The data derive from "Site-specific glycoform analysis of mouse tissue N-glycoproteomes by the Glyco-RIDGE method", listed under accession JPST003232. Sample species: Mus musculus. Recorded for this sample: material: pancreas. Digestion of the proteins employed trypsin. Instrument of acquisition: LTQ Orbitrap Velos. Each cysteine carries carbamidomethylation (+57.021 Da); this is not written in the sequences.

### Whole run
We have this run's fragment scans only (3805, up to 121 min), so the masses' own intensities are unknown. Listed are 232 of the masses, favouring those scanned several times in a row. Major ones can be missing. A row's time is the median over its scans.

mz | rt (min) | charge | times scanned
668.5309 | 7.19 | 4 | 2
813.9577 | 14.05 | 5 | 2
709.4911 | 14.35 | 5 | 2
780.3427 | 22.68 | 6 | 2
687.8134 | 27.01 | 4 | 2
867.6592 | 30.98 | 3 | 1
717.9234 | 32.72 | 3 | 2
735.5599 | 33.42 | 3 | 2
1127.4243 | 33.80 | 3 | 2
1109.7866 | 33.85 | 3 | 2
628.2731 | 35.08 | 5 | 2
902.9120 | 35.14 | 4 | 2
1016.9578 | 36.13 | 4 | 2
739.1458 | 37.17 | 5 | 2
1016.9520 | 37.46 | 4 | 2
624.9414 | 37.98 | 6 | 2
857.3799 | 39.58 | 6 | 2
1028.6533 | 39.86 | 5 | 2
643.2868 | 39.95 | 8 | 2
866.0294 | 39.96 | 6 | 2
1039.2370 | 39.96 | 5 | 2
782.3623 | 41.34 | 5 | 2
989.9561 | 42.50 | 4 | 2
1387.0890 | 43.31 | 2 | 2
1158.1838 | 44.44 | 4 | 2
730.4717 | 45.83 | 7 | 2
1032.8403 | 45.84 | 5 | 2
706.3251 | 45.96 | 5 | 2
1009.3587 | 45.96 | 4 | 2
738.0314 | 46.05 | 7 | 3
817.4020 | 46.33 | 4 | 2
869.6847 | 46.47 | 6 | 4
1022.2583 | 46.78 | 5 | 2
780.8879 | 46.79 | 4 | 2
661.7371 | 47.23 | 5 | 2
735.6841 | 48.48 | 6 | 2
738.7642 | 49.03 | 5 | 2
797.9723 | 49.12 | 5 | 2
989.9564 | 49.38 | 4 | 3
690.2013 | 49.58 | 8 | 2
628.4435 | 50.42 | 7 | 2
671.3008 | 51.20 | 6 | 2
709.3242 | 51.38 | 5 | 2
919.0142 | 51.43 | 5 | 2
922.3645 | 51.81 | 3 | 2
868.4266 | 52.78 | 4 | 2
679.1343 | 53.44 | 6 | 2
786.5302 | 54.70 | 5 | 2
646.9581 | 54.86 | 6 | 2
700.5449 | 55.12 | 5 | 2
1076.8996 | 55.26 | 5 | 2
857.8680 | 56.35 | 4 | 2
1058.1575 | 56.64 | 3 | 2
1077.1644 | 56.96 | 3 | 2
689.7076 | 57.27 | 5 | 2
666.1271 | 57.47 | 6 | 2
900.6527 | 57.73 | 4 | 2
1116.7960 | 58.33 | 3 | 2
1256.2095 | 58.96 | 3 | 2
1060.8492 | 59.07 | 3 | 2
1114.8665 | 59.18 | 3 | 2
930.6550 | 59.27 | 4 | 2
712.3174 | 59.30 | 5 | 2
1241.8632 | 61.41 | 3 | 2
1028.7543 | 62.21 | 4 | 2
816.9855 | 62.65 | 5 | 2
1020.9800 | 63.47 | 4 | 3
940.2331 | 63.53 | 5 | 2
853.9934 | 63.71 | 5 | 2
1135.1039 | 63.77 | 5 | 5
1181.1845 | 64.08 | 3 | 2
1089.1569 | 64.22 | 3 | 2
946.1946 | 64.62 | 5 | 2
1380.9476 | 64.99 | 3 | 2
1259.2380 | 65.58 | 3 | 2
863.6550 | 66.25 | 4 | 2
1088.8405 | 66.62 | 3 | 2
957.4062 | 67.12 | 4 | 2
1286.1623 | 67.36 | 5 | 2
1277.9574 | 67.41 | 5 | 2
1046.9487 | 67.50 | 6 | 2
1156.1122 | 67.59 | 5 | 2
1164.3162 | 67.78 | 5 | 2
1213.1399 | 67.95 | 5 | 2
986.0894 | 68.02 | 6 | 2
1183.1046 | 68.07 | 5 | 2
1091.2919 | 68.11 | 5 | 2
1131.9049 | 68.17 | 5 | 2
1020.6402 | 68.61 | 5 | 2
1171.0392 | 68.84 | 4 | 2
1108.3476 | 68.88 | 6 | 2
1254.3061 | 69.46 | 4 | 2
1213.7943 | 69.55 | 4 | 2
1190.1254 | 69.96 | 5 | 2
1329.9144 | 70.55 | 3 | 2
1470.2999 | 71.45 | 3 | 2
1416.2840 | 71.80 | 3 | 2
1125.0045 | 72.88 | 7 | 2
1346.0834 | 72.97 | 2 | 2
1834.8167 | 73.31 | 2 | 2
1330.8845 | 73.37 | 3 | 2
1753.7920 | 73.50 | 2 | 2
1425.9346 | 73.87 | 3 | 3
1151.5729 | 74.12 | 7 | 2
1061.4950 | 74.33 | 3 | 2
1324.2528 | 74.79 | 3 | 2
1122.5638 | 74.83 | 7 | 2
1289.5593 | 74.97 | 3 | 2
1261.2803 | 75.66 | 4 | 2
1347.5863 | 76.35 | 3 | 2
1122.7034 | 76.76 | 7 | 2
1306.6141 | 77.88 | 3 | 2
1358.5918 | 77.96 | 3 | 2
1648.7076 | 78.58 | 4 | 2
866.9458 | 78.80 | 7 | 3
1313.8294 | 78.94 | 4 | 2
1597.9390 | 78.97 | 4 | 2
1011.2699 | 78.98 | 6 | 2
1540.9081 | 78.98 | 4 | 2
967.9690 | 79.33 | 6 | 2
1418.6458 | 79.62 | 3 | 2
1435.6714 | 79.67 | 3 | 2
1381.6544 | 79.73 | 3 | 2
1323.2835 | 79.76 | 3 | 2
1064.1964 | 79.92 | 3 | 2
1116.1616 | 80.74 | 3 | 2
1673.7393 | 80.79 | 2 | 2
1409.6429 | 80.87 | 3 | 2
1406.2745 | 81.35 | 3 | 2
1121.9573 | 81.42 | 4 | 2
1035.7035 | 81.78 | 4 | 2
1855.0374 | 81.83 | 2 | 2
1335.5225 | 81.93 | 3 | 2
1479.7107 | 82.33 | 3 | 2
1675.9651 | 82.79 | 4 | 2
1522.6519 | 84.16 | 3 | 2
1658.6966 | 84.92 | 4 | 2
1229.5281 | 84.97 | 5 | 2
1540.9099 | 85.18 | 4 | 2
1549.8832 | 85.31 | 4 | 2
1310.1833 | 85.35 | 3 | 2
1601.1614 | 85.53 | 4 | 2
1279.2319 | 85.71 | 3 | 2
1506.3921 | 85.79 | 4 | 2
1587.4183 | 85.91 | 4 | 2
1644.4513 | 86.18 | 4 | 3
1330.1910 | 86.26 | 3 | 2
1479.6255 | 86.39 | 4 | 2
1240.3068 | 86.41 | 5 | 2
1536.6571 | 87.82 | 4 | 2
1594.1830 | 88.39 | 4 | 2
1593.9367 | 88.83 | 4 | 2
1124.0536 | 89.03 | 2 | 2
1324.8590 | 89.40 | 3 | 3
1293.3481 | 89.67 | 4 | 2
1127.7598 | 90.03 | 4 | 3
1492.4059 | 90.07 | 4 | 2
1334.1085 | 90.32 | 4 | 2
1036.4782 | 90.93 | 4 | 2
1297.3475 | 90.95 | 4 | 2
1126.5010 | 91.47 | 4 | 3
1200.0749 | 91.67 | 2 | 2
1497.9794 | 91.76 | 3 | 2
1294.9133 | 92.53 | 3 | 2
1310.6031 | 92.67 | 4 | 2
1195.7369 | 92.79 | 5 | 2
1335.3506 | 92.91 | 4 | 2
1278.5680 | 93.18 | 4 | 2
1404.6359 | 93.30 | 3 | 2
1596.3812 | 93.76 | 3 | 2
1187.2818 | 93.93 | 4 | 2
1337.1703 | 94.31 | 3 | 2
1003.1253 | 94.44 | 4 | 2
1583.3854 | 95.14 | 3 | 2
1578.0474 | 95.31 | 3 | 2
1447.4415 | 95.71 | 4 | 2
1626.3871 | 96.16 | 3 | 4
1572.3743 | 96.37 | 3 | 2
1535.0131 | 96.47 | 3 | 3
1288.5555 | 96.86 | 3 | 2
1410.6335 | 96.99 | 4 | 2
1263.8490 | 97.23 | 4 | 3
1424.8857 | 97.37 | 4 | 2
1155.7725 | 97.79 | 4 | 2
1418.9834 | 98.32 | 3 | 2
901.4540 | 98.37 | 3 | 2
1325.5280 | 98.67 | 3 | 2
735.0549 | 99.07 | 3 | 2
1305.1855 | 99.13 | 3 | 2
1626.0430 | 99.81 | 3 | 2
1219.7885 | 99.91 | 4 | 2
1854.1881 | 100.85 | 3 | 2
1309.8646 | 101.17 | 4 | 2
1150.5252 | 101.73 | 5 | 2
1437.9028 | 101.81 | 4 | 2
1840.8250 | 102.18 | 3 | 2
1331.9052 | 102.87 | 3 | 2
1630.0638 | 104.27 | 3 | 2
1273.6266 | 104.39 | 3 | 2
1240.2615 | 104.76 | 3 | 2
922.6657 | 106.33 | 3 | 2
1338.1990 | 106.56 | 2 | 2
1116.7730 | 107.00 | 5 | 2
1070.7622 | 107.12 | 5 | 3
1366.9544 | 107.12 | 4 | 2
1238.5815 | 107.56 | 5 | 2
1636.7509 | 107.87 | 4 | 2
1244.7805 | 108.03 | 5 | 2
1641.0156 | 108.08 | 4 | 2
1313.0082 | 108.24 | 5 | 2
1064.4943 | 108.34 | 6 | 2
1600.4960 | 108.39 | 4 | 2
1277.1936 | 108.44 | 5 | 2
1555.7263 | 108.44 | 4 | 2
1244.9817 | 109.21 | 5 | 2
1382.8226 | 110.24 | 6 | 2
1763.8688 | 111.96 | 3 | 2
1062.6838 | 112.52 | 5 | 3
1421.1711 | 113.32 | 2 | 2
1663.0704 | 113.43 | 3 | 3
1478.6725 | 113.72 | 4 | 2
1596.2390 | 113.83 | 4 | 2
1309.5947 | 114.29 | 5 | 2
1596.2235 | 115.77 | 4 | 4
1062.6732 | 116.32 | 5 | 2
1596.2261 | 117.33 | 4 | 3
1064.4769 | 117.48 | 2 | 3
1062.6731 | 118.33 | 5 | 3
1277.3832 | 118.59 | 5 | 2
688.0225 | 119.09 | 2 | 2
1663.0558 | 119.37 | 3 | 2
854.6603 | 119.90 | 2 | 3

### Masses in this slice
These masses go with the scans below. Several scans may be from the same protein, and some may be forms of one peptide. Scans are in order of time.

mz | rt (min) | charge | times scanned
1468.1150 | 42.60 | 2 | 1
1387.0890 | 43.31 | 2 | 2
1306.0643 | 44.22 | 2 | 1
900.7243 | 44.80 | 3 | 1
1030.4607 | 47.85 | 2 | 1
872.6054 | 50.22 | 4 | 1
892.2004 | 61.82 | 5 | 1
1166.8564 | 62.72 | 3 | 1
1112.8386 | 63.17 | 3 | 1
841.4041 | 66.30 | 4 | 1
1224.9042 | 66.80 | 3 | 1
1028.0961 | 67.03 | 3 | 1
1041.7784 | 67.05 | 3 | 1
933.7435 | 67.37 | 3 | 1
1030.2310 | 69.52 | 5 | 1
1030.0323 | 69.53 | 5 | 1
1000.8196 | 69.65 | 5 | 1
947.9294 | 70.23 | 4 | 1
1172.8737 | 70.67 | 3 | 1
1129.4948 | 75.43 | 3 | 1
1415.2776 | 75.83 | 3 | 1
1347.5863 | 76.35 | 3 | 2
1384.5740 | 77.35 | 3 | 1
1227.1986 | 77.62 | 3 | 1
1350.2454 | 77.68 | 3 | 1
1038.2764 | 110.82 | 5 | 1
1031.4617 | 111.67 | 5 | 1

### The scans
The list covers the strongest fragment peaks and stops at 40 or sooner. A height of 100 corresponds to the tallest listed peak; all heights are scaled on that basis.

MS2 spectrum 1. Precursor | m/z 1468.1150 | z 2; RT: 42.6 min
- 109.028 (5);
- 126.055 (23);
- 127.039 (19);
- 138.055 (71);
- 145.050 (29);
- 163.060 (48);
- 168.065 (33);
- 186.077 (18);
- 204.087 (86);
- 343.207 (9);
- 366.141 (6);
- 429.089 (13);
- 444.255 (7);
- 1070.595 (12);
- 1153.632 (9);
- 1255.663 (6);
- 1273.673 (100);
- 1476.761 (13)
Identified fragments:
343.207,y3
444.255,y4
138.055,HexNAc fragment
168.065,HexNAc-2H2O
186.077,HexNAc-H2O
204.087,HexNAc
366.141,HexHexNAc
1070.595,Y0
1273.673,Y1
1476.761,Y2
Top candidate: ISGVGN[Glycan:HexNAc2Hex9]VTPAR
Est. probability: 0.90

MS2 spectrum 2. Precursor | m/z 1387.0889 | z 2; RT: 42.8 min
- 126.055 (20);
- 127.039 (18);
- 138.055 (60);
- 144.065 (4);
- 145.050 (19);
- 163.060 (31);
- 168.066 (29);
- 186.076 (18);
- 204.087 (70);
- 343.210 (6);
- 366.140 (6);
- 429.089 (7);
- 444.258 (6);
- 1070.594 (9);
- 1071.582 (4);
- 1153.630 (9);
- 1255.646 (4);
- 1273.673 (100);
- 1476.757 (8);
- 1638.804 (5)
Identified fragments:
343.210,y3
444.258,y4
138.055,HexNAc fragment
144.065,HexNAc fragment
168.066,HexNAc-2H2O
186.076,HexNAc-H2O
204.087,HexNAc
366.140,HexHexNAc
1070.594,Y0
1273.673,Y1
1476.757,Y2
1638.804,Y3
Top candidate: ISGVGN[Glycan:HexNAc2Hex8]VTPAR
Est. probability: 0.90

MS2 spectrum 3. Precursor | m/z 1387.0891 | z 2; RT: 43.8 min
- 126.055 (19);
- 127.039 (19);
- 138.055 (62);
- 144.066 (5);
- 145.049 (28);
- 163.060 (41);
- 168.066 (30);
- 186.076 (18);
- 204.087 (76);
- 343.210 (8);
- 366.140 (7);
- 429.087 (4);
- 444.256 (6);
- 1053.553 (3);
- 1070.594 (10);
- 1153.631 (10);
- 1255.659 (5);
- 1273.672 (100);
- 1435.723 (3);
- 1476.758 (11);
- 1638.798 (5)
Identified fragments:
343.210,y3
444.256,y4
138.055,HexNAc fragment
144.066,HexNAc fragment
168.066,HexNAc-2H2O
186.076,HexNAc-H2O
204.087,HexNAc
366.140,HexHexNAc
1070.594,Y0
1273.672,Y1
1476.758,Y2
1638.798,Y3
Top candidate: ISGVGN[Glycan:HexNAc2Hex8]VTPAR
Est. probability: 0.90

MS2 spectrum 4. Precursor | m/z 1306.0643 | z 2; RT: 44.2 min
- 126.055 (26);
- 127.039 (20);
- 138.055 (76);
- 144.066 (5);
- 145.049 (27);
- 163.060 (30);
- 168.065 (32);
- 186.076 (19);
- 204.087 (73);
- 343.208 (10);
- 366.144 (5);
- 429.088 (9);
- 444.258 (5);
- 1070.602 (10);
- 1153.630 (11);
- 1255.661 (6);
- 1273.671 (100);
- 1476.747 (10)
Identified fragments:
343.208,y3
444.258,y4
138.055,HexNAc fragment
144.066,HexNAc fragment
168.065,HexNAc-2H2O
186.076,HexNAc-H2O
204.087,HexNAc
366.144,HexHexNAc
1070.602,Y0
1273.671,Y1
1476.747,Y2
Top candidate: ISGVGN[Glycan:HexNAc2Hex7]VTPAR
Est. probability: 0.90

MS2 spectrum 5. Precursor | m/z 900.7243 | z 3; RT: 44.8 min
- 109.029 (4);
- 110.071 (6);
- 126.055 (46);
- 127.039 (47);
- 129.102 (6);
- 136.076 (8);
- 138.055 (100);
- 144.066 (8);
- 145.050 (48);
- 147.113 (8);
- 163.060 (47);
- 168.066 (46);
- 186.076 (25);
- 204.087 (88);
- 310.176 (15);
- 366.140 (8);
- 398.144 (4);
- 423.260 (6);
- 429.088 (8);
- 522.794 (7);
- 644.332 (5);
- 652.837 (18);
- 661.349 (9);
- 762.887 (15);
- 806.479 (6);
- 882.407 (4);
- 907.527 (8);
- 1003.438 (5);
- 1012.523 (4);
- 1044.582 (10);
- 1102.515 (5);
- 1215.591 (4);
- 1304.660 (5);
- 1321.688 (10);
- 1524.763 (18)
Identified fragments:
147.113,y1
310.176,y2
423.260,y3
806.479,y7
907.527,y8
1044.582,y9
522.794,y9 2+
1012.523,b9
129.102,y1-H2O
398.144,b3-NH3
882.407,b8-NH3
138.055,HexNAc fragment
144.066,HexNAc fragment
168.066,HexNAc-2H2O
186.076,HexNAc-H2O
204.087,HexNAc
366.140,HexHexNAc
661.349,Y0 2+
762.887,Y1 2+
1321.688,Y0
1524.763,Y1
110.071,immonium H
136.076,immonium Y
Top candidate: YN[Glycan:HexNAc2Hex6]HTGQVVIYK
Est. probability: 0.90

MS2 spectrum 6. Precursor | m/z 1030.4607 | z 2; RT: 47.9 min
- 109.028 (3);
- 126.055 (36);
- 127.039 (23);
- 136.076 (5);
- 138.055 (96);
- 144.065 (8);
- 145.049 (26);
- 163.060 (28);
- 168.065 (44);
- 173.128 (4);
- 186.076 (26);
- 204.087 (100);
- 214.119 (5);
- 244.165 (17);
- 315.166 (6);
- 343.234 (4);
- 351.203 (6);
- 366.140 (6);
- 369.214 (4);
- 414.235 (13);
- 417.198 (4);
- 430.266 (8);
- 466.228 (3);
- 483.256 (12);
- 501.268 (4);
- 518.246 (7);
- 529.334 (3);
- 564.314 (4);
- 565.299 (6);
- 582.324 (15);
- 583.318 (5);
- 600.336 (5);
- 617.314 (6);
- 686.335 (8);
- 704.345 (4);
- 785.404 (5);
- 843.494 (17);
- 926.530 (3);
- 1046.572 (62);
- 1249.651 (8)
Identified fragments:
244.165,y2
343.234,y3
430.266,y4
529.334,y5
315.166,b3
414.235,b4
501.268,b5
600.336,b6
483.256,b5-H2O
582.324,b6-H2O
173.128,a2
138.055,HexNAc fragment
144.065,HexNAc fragment
168.065,HexNAc-2H2O
186.076,HexNAc-H2O
204.087,HexNAc
366.140,HexHexNAc
843.494,Y0
1046.572,Y1
1249.651,Y2
214.119,int. VN
Top candidate: TVN[Glycan:HexNAc2Hex5]VSVPK
Est. probability: 0.90

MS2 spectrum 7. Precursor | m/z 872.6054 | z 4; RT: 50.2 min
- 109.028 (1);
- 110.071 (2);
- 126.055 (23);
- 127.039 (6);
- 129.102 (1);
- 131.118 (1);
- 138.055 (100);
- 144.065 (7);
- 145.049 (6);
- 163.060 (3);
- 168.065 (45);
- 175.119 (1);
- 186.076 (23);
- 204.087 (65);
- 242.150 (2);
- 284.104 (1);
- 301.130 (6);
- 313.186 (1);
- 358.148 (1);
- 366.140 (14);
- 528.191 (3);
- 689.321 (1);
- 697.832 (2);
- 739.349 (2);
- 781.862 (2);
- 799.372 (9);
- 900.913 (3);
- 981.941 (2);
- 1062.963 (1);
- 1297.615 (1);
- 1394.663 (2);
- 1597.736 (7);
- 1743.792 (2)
Identified fragments:
175.119,y1
301.130,b2
358.148,b3
138.055,HexNAc fragment
144.065,HexNAc fragment
168.065,HexNAc-2H2O
186.076,HexNAc-H2O
204.087,HexNAc
366.140,HexHexNAc
528.191,Hex2HexNAc
697.832,Y0 2+
799.372,Y1 2+
900.913,Y2 2+
981.941,Y3 2+
1062.963,Y4 2+
1394.663,Y0
1597.736,Y1
1743.792,Y1+Fuc
110.071,immonium H
Top candidate: YHGFLN[Glycan:HexNAc4Hex7Fuc1]TSYHR
Est. probability: 0.90

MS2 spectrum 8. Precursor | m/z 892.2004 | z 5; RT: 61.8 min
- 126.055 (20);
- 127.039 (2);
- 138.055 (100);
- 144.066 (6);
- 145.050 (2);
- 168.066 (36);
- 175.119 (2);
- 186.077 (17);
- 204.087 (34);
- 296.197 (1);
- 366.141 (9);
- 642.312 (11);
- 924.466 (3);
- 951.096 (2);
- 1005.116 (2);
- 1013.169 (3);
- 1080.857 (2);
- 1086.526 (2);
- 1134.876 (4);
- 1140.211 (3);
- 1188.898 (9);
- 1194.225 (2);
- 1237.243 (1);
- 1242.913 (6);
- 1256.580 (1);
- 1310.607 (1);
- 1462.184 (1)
Identified fragments: no ion series assigned
Top candidate: unassigned

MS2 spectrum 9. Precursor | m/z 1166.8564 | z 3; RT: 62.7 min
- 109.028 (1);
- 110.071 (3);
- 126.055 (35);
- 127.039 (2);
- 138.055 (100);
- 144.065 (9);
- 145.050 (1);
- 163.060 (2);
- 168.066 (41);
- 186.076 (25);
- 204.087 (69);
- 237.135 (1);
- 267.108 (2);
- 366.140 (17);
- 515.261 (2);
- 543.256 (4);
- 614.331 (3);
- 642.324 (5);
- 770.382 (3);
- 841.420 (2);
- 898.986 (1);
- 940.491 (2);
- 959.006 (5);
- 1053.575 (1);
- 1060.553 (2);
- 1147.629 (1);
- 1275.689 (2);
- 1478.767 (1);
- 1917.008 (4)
Identified fragments:
543.256,b4
642.324,b5
770.382,b6
841.420,b7
940.491,b8
1053.575,b9
515.261,a4
614.331,a5
138.055,HexNAc fragment
144.065,HexNAc fragment
168.066,HexNAc-2H2O
186.076,HexNAc-H2O
204.087,HexNAc
366.140,HexHexNAc
959.006,Y1 2+
1060.553,Y2 2+
1917.008,Y1
237.135,int. HV
267.108,int. EH
110.071,immonium H
Top candidate: YLEHVQAVITVN[Glycan:HexNAc4Hex6]ATR
Est. probability: 0.90

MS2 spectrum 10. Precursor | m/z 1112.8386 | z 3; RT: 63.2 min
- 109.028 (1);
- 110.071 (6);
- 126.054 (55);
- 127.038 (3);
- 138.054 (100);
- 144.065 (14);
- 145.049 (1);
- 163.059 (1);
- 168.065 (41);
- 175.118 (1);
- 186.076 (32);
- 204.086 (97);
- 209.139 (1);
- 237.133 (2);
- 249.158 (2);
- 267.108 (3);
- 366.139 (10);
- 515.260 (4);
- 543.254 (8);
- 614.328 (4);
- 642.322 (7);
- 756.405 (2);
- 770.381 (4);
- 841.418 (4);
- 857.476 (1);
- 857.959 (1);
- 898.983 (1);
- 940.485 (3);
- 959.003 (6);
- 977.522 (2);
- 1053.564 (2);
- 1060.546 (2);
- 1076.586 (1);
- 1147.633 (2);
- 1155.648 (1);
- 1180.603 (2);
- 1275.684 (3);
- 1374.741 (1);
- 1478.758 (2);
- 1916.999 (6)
Identified fragments:
175.118,y1
543.254,b4
642.322,b5
770.381,b6
841.418,b7
940.485,b8
1053.564,b9
249.158,a2
515.260,a4
614.328,a5
138.054,HexNAc fragment
144.065,HexNAc fragment
168.065,HexNAc-2H2O
186.076,HexNAc-H2O
204.086,HexNAc
366.139,HexHexNAc
959.003,Y1 2+
1060.546,Y2 2+
1916.999,Y1
209.139,int. HV-CO
237.133,int. HV
267.108,int. EH
110.071,immonium H
Top candidate: YLEHVQAVITVN[Glycan:HexNAc4Hex5]ATR
Est. probability: 0.90

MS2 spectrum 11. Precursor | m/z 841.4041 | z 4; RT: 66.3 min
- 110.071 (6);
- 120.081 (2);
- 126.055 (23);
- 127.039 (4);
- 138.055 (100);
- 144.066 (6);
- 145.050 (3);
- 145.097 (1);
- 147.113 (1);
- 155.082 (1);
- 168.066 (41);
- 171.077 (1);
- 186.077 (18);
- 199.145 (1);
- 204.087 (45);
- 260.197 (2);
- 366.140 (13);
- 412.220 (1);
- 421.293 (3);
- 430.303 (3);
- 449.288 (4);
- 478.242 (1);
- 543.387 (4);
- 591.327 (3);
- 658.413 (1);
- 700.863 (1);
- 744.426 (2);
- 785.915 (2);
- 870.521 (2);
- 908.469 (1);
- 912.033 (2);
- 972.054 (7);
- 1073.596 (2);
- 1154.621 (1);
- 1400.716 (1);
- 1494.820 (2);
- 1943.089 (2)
Identified fragments:
147.113,y1
260.197,y2
430.303,y4
543.387,y5
658.413,y6
199.145,b2
449.288,b4
421.293,a4
138.055,HexNAc fragment
144.066,HexNAc fragment
168.066,HexNAc-2H2O
186.077,HexNAc-H2O
204.087,HexNAc
366.140,HexHexNAc
870.521,Y0 2+
972.054,Y1 2+
1073.596,Y2 2+
1154.621,Y3 2+
1943.089,Y1
110.071,immonium H
Top candidate: VVLHPN[Glycan:HexNAc4Hex5]HSVVDIGLIK
Est. probability: 0.90

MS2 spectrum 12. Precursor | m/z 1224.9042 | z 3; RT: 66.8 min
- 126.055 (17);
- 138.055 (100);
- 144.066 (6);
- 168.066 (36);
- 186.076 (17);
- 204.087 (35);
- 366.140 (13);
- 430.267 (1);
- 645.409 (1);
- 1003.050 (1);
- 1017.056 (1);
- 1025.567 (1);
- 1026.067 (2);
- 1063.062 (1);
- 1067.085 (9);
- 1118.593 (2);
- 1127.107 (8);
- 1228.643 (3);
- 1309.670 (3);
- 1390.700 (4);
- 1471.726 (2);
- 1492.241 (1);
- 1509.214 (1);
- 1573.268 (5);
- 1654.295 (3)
Identified fragments: no ion series assigned
Top candidate: none found

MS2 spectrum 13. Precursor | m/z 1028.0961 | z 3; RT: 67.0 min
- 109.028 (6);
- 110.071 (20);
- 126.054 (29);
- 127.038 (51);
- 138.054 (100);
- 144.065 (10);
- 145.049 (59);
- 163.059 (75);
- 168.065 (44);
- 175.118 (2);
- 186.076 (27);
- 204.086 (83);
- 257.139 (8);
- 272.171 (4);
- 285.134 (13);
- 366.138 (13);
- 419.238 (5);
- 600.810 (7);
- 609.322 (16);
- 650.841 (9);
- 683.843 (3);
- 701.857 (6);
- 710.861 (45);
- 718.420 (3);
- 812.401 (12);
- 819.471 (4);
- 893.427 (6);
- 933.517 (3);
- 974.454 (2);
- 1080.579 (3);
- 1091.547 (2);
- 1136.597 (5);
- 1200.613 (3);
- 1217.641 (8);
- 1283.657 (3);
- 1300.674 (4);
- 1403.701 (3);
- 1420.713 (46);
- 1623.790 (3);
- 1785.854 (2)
Identified fragments:
175.118,y1
272.171,y2
419.238,y3
718.420,y6
819.471,y7
933.517,y8
1080.579,y9
285.134,b2
257.139,a2
138.054,HexNAc fragment
144.065,HexNAc fragment
168.065,HexNAc-2H2O
186.076,HexNAc-H2O
204.086,HexNAc
366.138,HexHexNAc
609.322,Y0 2+
710.861,Y1 2+
812.401,Y2 2+
893.427,Y3 2+
974.454,Y4 2+
1217.641,Y0
1420.713,Y1
1623.790,Y2
1785.854,Y3
110.071,immonium H
Top candidate: HFN[Glycan:HexNAc2Hex9]TSLVFPR
Est. probability: 0.90

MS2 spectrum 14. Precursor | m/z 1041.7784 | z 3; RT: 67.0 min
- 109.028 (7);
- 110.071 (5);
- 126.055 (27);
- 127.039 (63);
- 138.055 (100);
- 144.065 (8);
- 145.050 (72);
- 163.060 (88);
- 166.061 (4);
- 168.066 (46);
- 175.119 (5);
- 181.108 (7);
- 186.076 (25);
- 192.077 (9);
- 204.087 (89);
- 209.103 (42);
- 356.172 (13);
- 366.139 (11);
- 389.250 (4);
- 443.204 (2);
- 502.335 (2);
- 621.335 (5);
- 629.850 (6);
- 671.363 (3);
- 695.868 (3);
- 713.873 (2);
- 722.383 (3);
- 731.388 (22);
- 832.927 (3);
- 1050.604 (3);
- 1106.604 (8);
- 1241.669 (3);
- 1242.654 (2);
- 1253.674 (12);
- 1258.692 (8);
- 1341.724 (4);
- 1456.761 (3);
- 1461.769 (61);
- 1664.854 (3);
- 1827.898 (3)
Identified fragments:
175.119,y1
389.250,y3
502.335,y4
1050.604,y9
209.103,b2
356.172,b3
443.204,b4
181.108,a2
138.055,HexNAc fragment
144.065,HexNAc fragment
168.066,HexNAc-2H2O
186.076,HexNAc-H2O
204.087,HexNAc
366.139,HexHexNAc
629.850,Y0 2+
731.388,Y1 2+
832.927,Y2 2+
1258.692,Y0
1461.769,Y1
1664.854,Y2
110.071,immonium H
Top candidate: AHFSSLN[Glycan:HexNAc2Hex9]LTIR
Est. probability: 0.90

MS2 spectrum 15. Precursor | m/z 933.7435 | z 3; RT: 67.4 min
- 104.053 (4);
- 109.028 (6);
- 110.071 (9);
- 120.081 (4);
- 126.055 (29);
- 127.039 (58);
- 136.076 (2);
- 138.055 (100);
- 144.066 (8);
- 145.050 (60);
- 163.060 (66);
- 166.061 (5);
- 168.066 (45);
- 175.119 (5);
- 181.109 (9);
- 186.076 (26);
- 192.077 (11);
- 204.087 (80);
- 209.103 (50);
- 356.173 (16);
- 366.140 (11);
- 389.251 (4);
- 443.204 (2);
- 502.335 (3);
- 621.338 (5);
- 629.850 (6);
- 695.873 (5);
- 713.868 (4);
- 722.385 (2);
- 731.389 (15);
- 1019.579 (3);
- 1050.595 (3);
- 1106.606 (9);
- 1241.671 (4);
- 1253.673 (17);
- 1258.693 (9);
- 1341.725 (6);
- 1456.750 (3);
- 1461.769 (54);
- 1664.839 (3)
Identified fragments:
175.119,y1
389.251,y3
502.335,y4
1050.595,y9
209.103,b2
356.173,b3
443.204,b4
181.109,a2
138.055,HexNAc fragment
144.066,HexNAc fragment
168.066,HexNAc-2H2O
186.076,HexNAc-H2O
204.087,HexNAc
366.140,HexHexNAc
629.850,Y0 2+
731.389,Y1 2+
1258.693,Y0
1461.769,Y1
1664.839,Y2
110.071,immonium H
120.081,immonium F
Top candidate: AHFSSLN[Glycan:HexNAc2Hex7]LTIR
Est. probability: 0.90

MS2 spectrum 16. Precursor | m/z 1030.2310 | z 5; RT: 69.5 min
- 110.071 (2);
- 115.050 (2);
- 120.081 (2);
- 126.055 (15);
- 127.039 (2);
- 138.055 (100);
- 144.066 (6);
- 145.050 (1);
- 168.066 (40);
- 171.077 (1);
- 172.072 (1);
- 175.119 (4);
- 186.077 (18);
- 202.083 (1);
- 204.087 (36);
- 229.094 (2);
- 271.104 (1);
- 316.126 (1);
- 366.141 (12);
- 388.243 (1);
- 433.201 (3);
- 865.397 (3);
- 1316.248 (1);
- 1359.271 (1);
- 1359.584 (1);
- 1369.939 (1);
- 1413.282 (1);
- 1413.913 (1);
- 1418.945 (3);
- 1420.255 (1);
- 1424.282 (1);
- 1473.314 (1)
Identified fragments: no ion series assigned
Top candidate: no confident match

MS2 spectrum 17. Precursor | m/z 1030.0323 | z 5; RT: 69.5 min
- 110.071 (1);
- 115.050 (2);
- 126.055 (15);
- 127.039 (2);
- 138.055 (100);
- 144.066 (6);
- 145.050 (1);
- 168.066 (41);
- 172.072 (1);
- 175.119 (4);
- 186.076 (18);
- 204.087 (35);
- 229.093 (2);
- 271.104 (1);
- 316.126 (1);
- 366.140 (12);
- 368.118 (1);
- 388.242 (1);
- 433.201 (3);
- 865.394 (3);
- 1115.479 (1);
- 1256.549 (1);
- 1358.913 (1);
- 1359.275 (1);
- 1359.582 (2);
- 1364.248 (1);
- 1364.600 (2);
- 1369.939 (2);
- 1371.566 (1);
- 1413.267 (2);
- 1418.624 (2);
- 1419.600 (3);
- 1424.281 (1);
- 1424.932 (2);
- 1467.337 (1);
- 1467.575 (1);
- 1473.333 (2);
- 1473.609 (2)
Identified fragments: no ion series assigned
Top candidate: unknown

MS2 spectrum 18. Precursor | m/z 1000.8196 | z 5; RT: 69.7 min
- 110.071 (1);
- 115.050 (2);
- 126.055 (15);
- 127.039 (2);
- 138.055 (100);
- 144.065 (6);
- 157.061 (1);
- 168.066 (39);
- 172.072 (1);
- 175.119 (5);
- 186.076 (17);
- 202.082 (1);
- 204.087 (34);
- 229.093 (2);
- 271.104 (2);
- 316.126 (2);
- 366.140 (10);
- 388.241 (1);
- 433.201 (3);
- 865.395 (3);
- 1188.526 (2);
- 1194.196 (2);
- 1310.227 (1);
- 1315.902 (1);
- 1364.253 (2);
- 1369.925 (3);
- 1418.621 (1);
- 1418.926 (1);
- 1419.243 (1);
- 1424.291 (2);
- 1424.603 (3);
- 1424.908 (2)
Identified fragments:
175.119,y1
388.241,y3
865.395,y7
433.201,y7 2+
115.050,b2
229.093,b3
316.126,b4
138.055,HexNAc fragment
144.065,HexNAc fragment
168.066,HexNAc-2H2O
186.076,HexNAc-H2O
204.087,HexNAc
366.140,HexHexNAc
1194.196,Y1 3+
1315.902,Y3 3+
1369.925,Y4 3+
172.072,int. GN
202.082,int. NS
110.071,immonium H
Top candidate: GGNSNGALCHFPFLYNNRN[Glycan:HexNAc4Hex5]YTDCTSEGRR
Est. probability: 0.90

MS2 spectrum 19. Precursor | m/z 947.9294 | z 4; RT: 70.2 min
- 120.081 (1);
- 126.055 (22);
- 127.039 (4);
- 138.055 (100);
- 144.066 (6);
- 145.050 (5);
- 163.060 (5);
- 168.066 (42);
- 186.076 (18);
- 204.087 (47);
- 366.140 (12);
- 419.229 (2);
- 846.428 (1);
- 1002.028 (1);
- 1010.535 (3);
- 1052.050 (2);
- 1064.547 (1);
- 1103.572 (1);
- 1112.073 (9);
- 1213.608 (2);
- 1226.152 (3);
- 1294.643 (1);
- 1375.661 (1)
Identified fragments: no ion series assigned
Top candidate: not identified

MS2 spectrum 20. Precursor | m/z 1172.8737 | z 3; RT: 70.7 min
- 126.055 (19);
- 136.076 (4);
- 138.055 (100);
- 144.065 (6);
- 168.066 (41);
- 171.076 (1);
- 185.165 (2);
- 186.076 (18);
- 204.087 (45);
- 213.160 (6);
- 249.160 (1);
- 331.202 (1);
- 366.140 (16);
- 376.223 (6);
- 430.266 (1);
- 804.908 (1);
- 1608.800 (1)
Identified fragments: no ion series assigned
Top candidate: no confident match

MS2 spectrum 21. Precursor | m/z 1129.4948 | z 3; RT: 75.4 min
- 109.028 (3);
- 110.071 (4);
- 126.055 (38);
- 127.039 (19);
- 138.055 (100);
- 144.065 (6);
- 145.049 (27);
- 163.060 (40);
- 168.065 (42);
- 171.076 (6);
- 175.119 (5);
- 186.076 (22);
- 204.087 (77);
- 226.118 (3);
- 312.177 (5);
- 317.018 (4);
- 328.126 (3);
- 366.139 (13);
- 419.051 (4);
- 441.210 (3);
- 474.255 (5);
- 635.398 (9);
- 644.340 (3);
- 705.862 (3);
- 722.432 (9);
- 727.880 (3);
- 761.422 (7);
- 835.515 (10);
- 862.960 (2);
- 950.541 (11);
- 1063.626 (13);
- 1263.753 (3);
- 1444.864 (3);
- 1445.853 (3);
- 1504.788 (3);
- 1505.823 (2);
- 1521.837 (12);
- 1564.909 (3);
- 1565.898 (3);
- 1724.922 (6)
Identified fragments:
175.119,y1
312.177,y2
635.398,y5
722.432,y6
835.515,y7
950.541,y8
1063.626,y9
1263.753,y11
328.126,b4-H2O
441.210,b5-H2O
138.055,HexNAc fragment
144.065,HexNAc fragment
168.065,HexNAc-2H2O
186.076,HexNAc-H2O
204.087,HexNAc
366.139,HexHexNAc
761.422,Y0 2+
862.960,Y1 2+
1521.837,Y0
1724.922,Y1
110.071,immonium H
Top candidate: N[Glycan:HexNAc2Hex9]GSSIIDLSPLIHR
Est. probability: 0.90

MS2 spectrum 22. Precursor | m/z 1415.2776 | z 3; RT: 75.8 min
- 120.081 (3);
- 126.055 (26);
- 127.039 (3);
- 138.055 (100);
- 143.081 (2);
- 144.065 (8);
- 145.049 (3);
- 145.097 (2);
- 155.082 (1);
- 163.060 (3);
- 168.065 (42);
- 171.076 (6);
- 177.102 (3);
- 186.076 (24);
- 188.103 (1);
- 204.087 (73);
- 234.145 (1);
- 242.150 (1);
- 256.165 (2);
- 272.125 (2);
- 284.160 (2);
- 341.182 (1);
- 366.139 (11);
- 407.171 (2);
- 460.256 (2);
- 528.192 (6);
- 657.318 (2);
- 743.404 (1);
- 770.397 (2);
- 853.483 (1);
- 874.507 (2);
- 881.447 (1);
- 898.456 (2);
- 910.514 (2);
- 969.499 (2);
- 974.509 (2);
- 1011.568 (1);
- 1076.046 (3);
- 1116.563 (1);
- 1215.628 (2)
Identified fragments:
234.145,y2
407.171,b3
657.318,b5
770.397,b6
898.456,b7
969.499,b8
1116.563,b9
1215.628,b10
138.055,HexNAc fragment
144.065,HexNAc fragment
168.065,HexNAc-2H2O
186.076,HexNAc-H2O
204.087,HexNAc
366.139,HexHexNAc
528.192,Hex2HexNAc
974.509,Y0 2+
1076.046,Y1 2+
242.150,int. LQ
460.256,int. LQAF
120.081,immonium F
Top candidate: YWGIHLQAFVQNGTVSK, glycosylated (about 2296 Da of glycan, composition uncertain)
Est. probability: 0.90

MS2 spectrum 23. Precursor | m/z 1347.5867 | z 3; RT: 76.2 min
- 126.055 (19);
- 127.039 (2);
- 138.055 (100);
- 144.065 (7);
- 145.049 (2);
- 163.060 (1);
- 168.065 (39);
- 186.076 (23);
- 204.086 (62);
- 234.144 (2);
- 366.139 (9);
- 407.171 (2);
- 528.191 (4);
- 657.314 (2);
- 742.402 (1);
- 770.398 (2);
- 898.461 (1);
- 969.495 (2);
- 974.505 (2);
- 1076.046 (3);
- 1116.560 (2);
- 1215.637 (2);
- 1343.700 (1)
Identified fragments:
234.144,y2
407.171,b3
657.314,b5
770.398,b6
898.461,b7
969.495,b8
1116.560,b9
1215.637,b10
1343.700,b11
742.402,a6
138.055,HexNAc fragment
144.065,HexNAc fragment
168.065,HexNAc-2H2O
186.076,HexNAc-H2O
204.086,HexNAc
366.139,HexHexNAc
528.191,Hex2HexNAc
974.505,Y0 2+
1076.046,Y1 2+
Top candidate: YWGIHLQAFVQNGTVSK carrying about 2093 Da of N-glycan of unsettled composition
Est. probability: 0.90

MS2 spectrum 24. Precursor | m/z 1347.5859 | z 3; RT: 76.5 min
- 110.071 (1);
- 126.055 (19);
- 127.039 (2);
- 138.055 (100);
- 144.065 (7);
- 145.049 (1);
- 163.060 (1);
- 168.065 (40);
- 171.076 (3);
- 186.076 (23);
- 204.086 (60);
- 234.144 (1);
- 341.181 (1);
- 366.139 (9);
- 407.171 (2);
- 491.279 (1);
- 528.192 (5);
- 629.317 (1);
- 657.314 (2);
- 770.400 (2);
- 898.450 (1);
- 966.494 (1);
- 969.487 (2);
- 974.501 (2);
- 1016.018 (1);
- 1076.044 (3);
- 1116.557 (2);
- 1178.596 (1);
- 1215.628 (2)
Identified fragments:
234.144,y2
491.279,y5
1178.596,y11
407.171,b3
657.314,b5
770.400,b6
898.450,b7
969.487,b8
1116.557,b9
1215.628,b10
629.317,a5
138.055,HexNAc fragment
144.065,HexNAc fragment
168.065,HexNAc-2H2O
186.076,HexNAc-H2O
204.086,HexNAc
366.139,HexHexNAc
528.192,Hex2HexNAc
974.501,Y0 2+
1076.044,Y1 2+
110.071,immonium H
Top candidate: YWGIHLQAFVQNGTVSK with an N-glycan of about 2093 Da, composition not settled
Est. probability: 0.90

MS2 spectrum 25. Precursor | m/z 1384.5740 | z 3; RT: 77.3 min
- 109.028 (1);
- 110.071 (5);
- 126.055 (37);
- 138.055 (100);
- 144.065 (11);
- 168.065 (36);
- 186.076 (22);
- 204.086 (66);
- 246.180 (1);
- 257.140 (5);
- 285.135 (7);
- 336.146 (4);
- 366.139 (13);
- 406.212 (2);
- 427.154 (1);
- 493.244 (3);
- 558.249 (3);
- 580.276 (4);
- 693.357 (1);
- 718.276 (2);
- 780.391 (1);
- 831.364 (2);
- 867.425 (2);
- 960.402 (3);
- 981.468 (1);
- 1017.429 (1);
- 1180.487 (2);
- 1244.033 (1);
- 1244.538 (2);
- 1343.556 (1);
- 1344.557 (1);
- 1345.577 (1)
Identified fragments:
246.180,y2
406.212,y3
493.244,y4
580.276,y5
693.357,y6
780.391,y7
867.425,y8
981.468,y9
285.135,b2
558.249,b4
718.276,b5
831.364,b6
960.402,b7
1017.429,b8
1180.487,b9
1343.556,b10
427.154,b3-H2O
257.140,a2
138.055,HexNAc fragment
144.065,HexNAc fragment
168.065,HexNAc-2H2O
186.076,HexNAc-H2O
204.086,HexNAc
366.139,HexHexNAc
1244.033,Y0 2+
1345.577,Y1 2+
110.071,immonium H
1244.538,Y0 2+ iso1
1344.557,b10 iso1
Top candidate: HFCLCLEGYYYN[Glycan:HexNAc5Hex4]SSLSSCVK selected as M+1
Est. probability: 0.90

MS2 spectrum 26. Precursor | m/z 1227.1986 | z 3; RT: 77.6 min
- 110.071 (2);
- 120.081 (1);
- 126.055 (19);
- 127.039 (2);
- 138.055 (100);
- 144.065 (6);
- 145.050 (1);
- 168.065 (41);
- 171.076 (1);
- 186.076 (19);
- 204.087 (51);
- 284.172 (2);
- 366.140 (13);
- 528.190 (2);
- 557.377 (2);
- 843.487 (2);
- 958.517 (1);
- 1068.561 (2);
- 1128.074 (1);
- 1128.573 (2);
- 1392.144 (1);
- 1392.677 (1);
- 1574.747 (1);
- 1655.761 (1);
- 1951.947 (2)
Identified fragments: no ion series assigned
Top candidate: no confident match

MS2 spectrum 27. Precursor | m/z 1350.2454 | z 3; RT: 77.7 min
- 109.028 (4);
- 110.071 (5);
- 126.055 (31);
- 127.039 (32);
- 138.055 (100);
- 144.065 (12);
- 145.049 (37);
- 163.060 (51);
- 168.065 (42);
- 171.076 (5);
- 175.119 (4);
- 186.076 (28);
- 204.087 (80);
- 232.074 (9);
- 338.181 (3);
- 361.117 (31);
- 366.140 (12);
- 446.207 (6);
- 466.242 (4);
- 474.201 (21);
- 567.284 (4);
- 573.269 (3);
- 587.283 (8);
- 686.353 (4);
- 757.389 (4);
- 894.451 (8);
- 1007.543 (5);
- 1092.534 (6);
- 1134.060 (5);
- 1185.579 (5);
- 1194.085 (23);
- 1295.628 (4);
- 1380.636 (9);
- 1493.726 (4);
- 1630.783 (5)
Identified fragments:
175.119,y1
338.181,y2
466.242,y3
567.284,y4
232.074,b2
361.117,b3
474.201,b4
587.283,b5
686.353,b6
757.389,b7
894.451,b8
446.207,a4
138.055,HexNAc fragment
144.065,HexNAc fragment
168.065,HexNAc-2H2O
186.076,HexNAc-H2O
204.087,HexNAc
366.140,HexHexNAc
1194.085,Y1 2+
1295.628,Y2 2+
110.071,immonium H
Top candidate: CAEIIVAHLGYLN[Glycan:HexNAc2Hex9]YTQYR
Est. probability: 0.90

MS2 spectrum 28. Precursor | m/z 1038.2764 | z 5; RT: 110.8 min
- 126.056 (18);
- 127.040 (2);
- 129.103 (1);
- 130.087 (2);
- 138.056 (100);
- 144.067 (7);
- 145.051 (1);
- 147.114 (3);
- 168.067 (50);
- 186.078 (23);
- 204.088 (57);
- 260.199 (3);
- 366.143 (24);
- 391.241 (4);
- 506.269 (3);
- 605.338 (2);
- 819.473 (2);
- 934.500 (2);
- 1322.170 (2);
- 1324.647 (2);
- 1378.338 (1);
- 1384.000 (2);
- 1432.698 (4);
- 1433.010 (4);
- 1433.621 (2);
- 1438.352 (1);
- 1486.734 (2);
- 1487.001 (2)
Identified fragments: no ion series assigned
Top candidate: no reliable match

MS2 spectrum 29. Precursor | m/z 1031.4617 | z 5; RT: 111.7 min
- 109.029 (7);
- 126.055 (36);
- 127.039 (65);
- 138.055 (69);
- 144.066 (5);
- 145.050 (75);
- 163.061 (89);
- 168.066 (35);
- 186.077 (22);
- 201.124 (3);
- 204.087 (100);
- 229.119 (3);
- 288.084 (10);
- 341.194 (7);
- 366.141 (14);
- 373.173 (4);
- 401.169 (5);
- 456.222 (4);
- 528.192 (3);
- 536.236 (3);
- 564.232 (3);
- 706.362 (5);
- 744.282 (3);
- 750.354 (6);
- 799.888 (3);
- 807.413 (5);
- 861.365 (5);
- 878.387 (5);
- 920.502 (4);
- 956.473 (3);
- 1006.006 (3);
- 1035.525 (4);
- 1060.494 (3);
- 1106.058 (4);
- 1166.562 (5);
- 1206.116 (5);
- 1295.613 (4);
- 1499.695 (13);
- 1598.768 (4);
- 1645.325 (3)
Identified fragments: no ion series assigned
Top candidate: no confident match

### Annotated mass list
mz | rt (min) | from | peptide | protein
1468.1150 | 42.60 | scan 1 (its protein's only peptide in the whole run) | ISGVGN[Glycan:HexNAc2Hex9]VTPAR | Ctrl (rests on one peptide)
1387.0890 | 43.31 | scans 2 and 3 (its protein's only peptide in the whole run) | ISGVGN[Glycan:HexNAc2Hex8]VTPAR | Ctrl (rests on one peptide)
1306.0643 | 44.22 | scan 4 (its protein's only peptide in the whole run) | ISGVGN[Glycan:HexNAc2Hex7]VTPAR | Ctrl (rests on one peptide)
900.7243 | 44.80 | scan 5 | YN[Glycan:HexNAc2Hex6]HTGQVVIYK | Itga1
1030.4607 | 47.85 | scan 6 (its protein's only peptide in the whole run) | TVN[Glycan:HexNAc2Hex5]VSVPK | Clptm1l (rests on one peptide)
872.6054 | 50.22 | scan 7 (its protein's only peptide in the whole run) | YHGFLN[Glycan:HexNAc4Hex7Fuc1]TSYHR | Acp2 (rests on one peptide)
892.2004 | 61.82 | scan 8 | unknown | -
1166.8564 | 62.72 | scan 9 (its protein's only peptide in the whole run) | YLEHVQAVITVN[Glycan:HexNAc4Hex6]ATR | Pcsk2 (rests on one peptide)
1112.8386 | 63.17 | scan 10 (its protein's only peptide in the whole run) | YLEHVQAVITVN[Glycan:HexNAc4Hex5]ATR | Pcsk2 (rests on one peptide)
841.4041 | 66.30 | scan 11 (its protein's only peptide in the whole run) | VVLHPN[Glycan:HexNAc4Hex5]HSVVDIGLIK | Hp (rests on one peptide)
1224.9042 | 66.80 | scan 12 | unknown | -
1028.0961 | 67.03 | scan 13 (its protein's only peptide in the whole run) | HFN[Glycan:HexNAc2Hex9]TSLVFPR | Txndc11 (rests on one peptide)
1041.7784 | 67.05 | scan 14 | AHFSSLN[Glycan:HexNAc2Hex9]LTIR | Itga1
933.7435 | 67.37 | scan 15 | AHFSSLN[Glycan:HexNAc2Hex7]LTIR | Itga1
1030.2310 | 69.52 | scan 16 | unknown | -
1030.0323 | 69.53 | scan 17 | unknown | -
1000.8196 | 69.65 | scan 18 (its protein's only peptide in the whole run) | GGNSNGALCHFPFLYNNRN[Glycan:HexNAc4Hex5]YTDCTSEGRR | Fn1 (rests on one peptide)
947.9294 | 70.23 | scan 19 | unknown | -
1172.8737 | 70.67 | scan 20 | unknown | -
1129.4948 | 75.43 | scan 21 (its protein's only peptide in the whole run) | N[Glycan:HexNAc2Hex9]GSSIIDLSPLIHR | Igf2r (rests on one peptide)
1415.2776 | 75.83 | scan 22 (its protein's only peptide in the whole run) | YWGIHLQAFVQNGTVSK carrying about 2296 Da of N-glycan of unsettled composition | Lamp2 (rests on one peptide)
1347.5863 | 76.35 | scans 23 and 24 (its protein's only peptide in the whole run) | YWGIHLQAFVQNGTVSK, glycosylated (about 2093 Da of glycan, composition uncertain) | Lamp2 (rests on one peptide)
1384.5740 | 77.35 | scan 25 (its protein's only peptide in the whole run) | HFCLCLEGYYYN[Glycan:HexNAc5Hex4]SSLSSCVK selected as M+1 | Muc13 (rests on one peptide)
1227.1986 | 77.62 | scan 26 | unknown | -
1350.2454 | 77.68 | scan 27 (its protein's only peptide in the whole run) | CAEIIVAHLGYLN[Glycan:HexNAc2Hex9]YTQYR | Tmem181a (rests on one peptide)
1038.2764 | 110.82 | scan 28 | unknown | -
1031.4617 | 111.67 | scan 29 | unknown | -

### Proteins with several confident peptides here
- Scans 5, 14 and 15: 2 peptides of Integrin alpha-1 (Itga1, Q3V3R4). These scans cover residues 458-468 and 1096-1106 of its 1179 residues.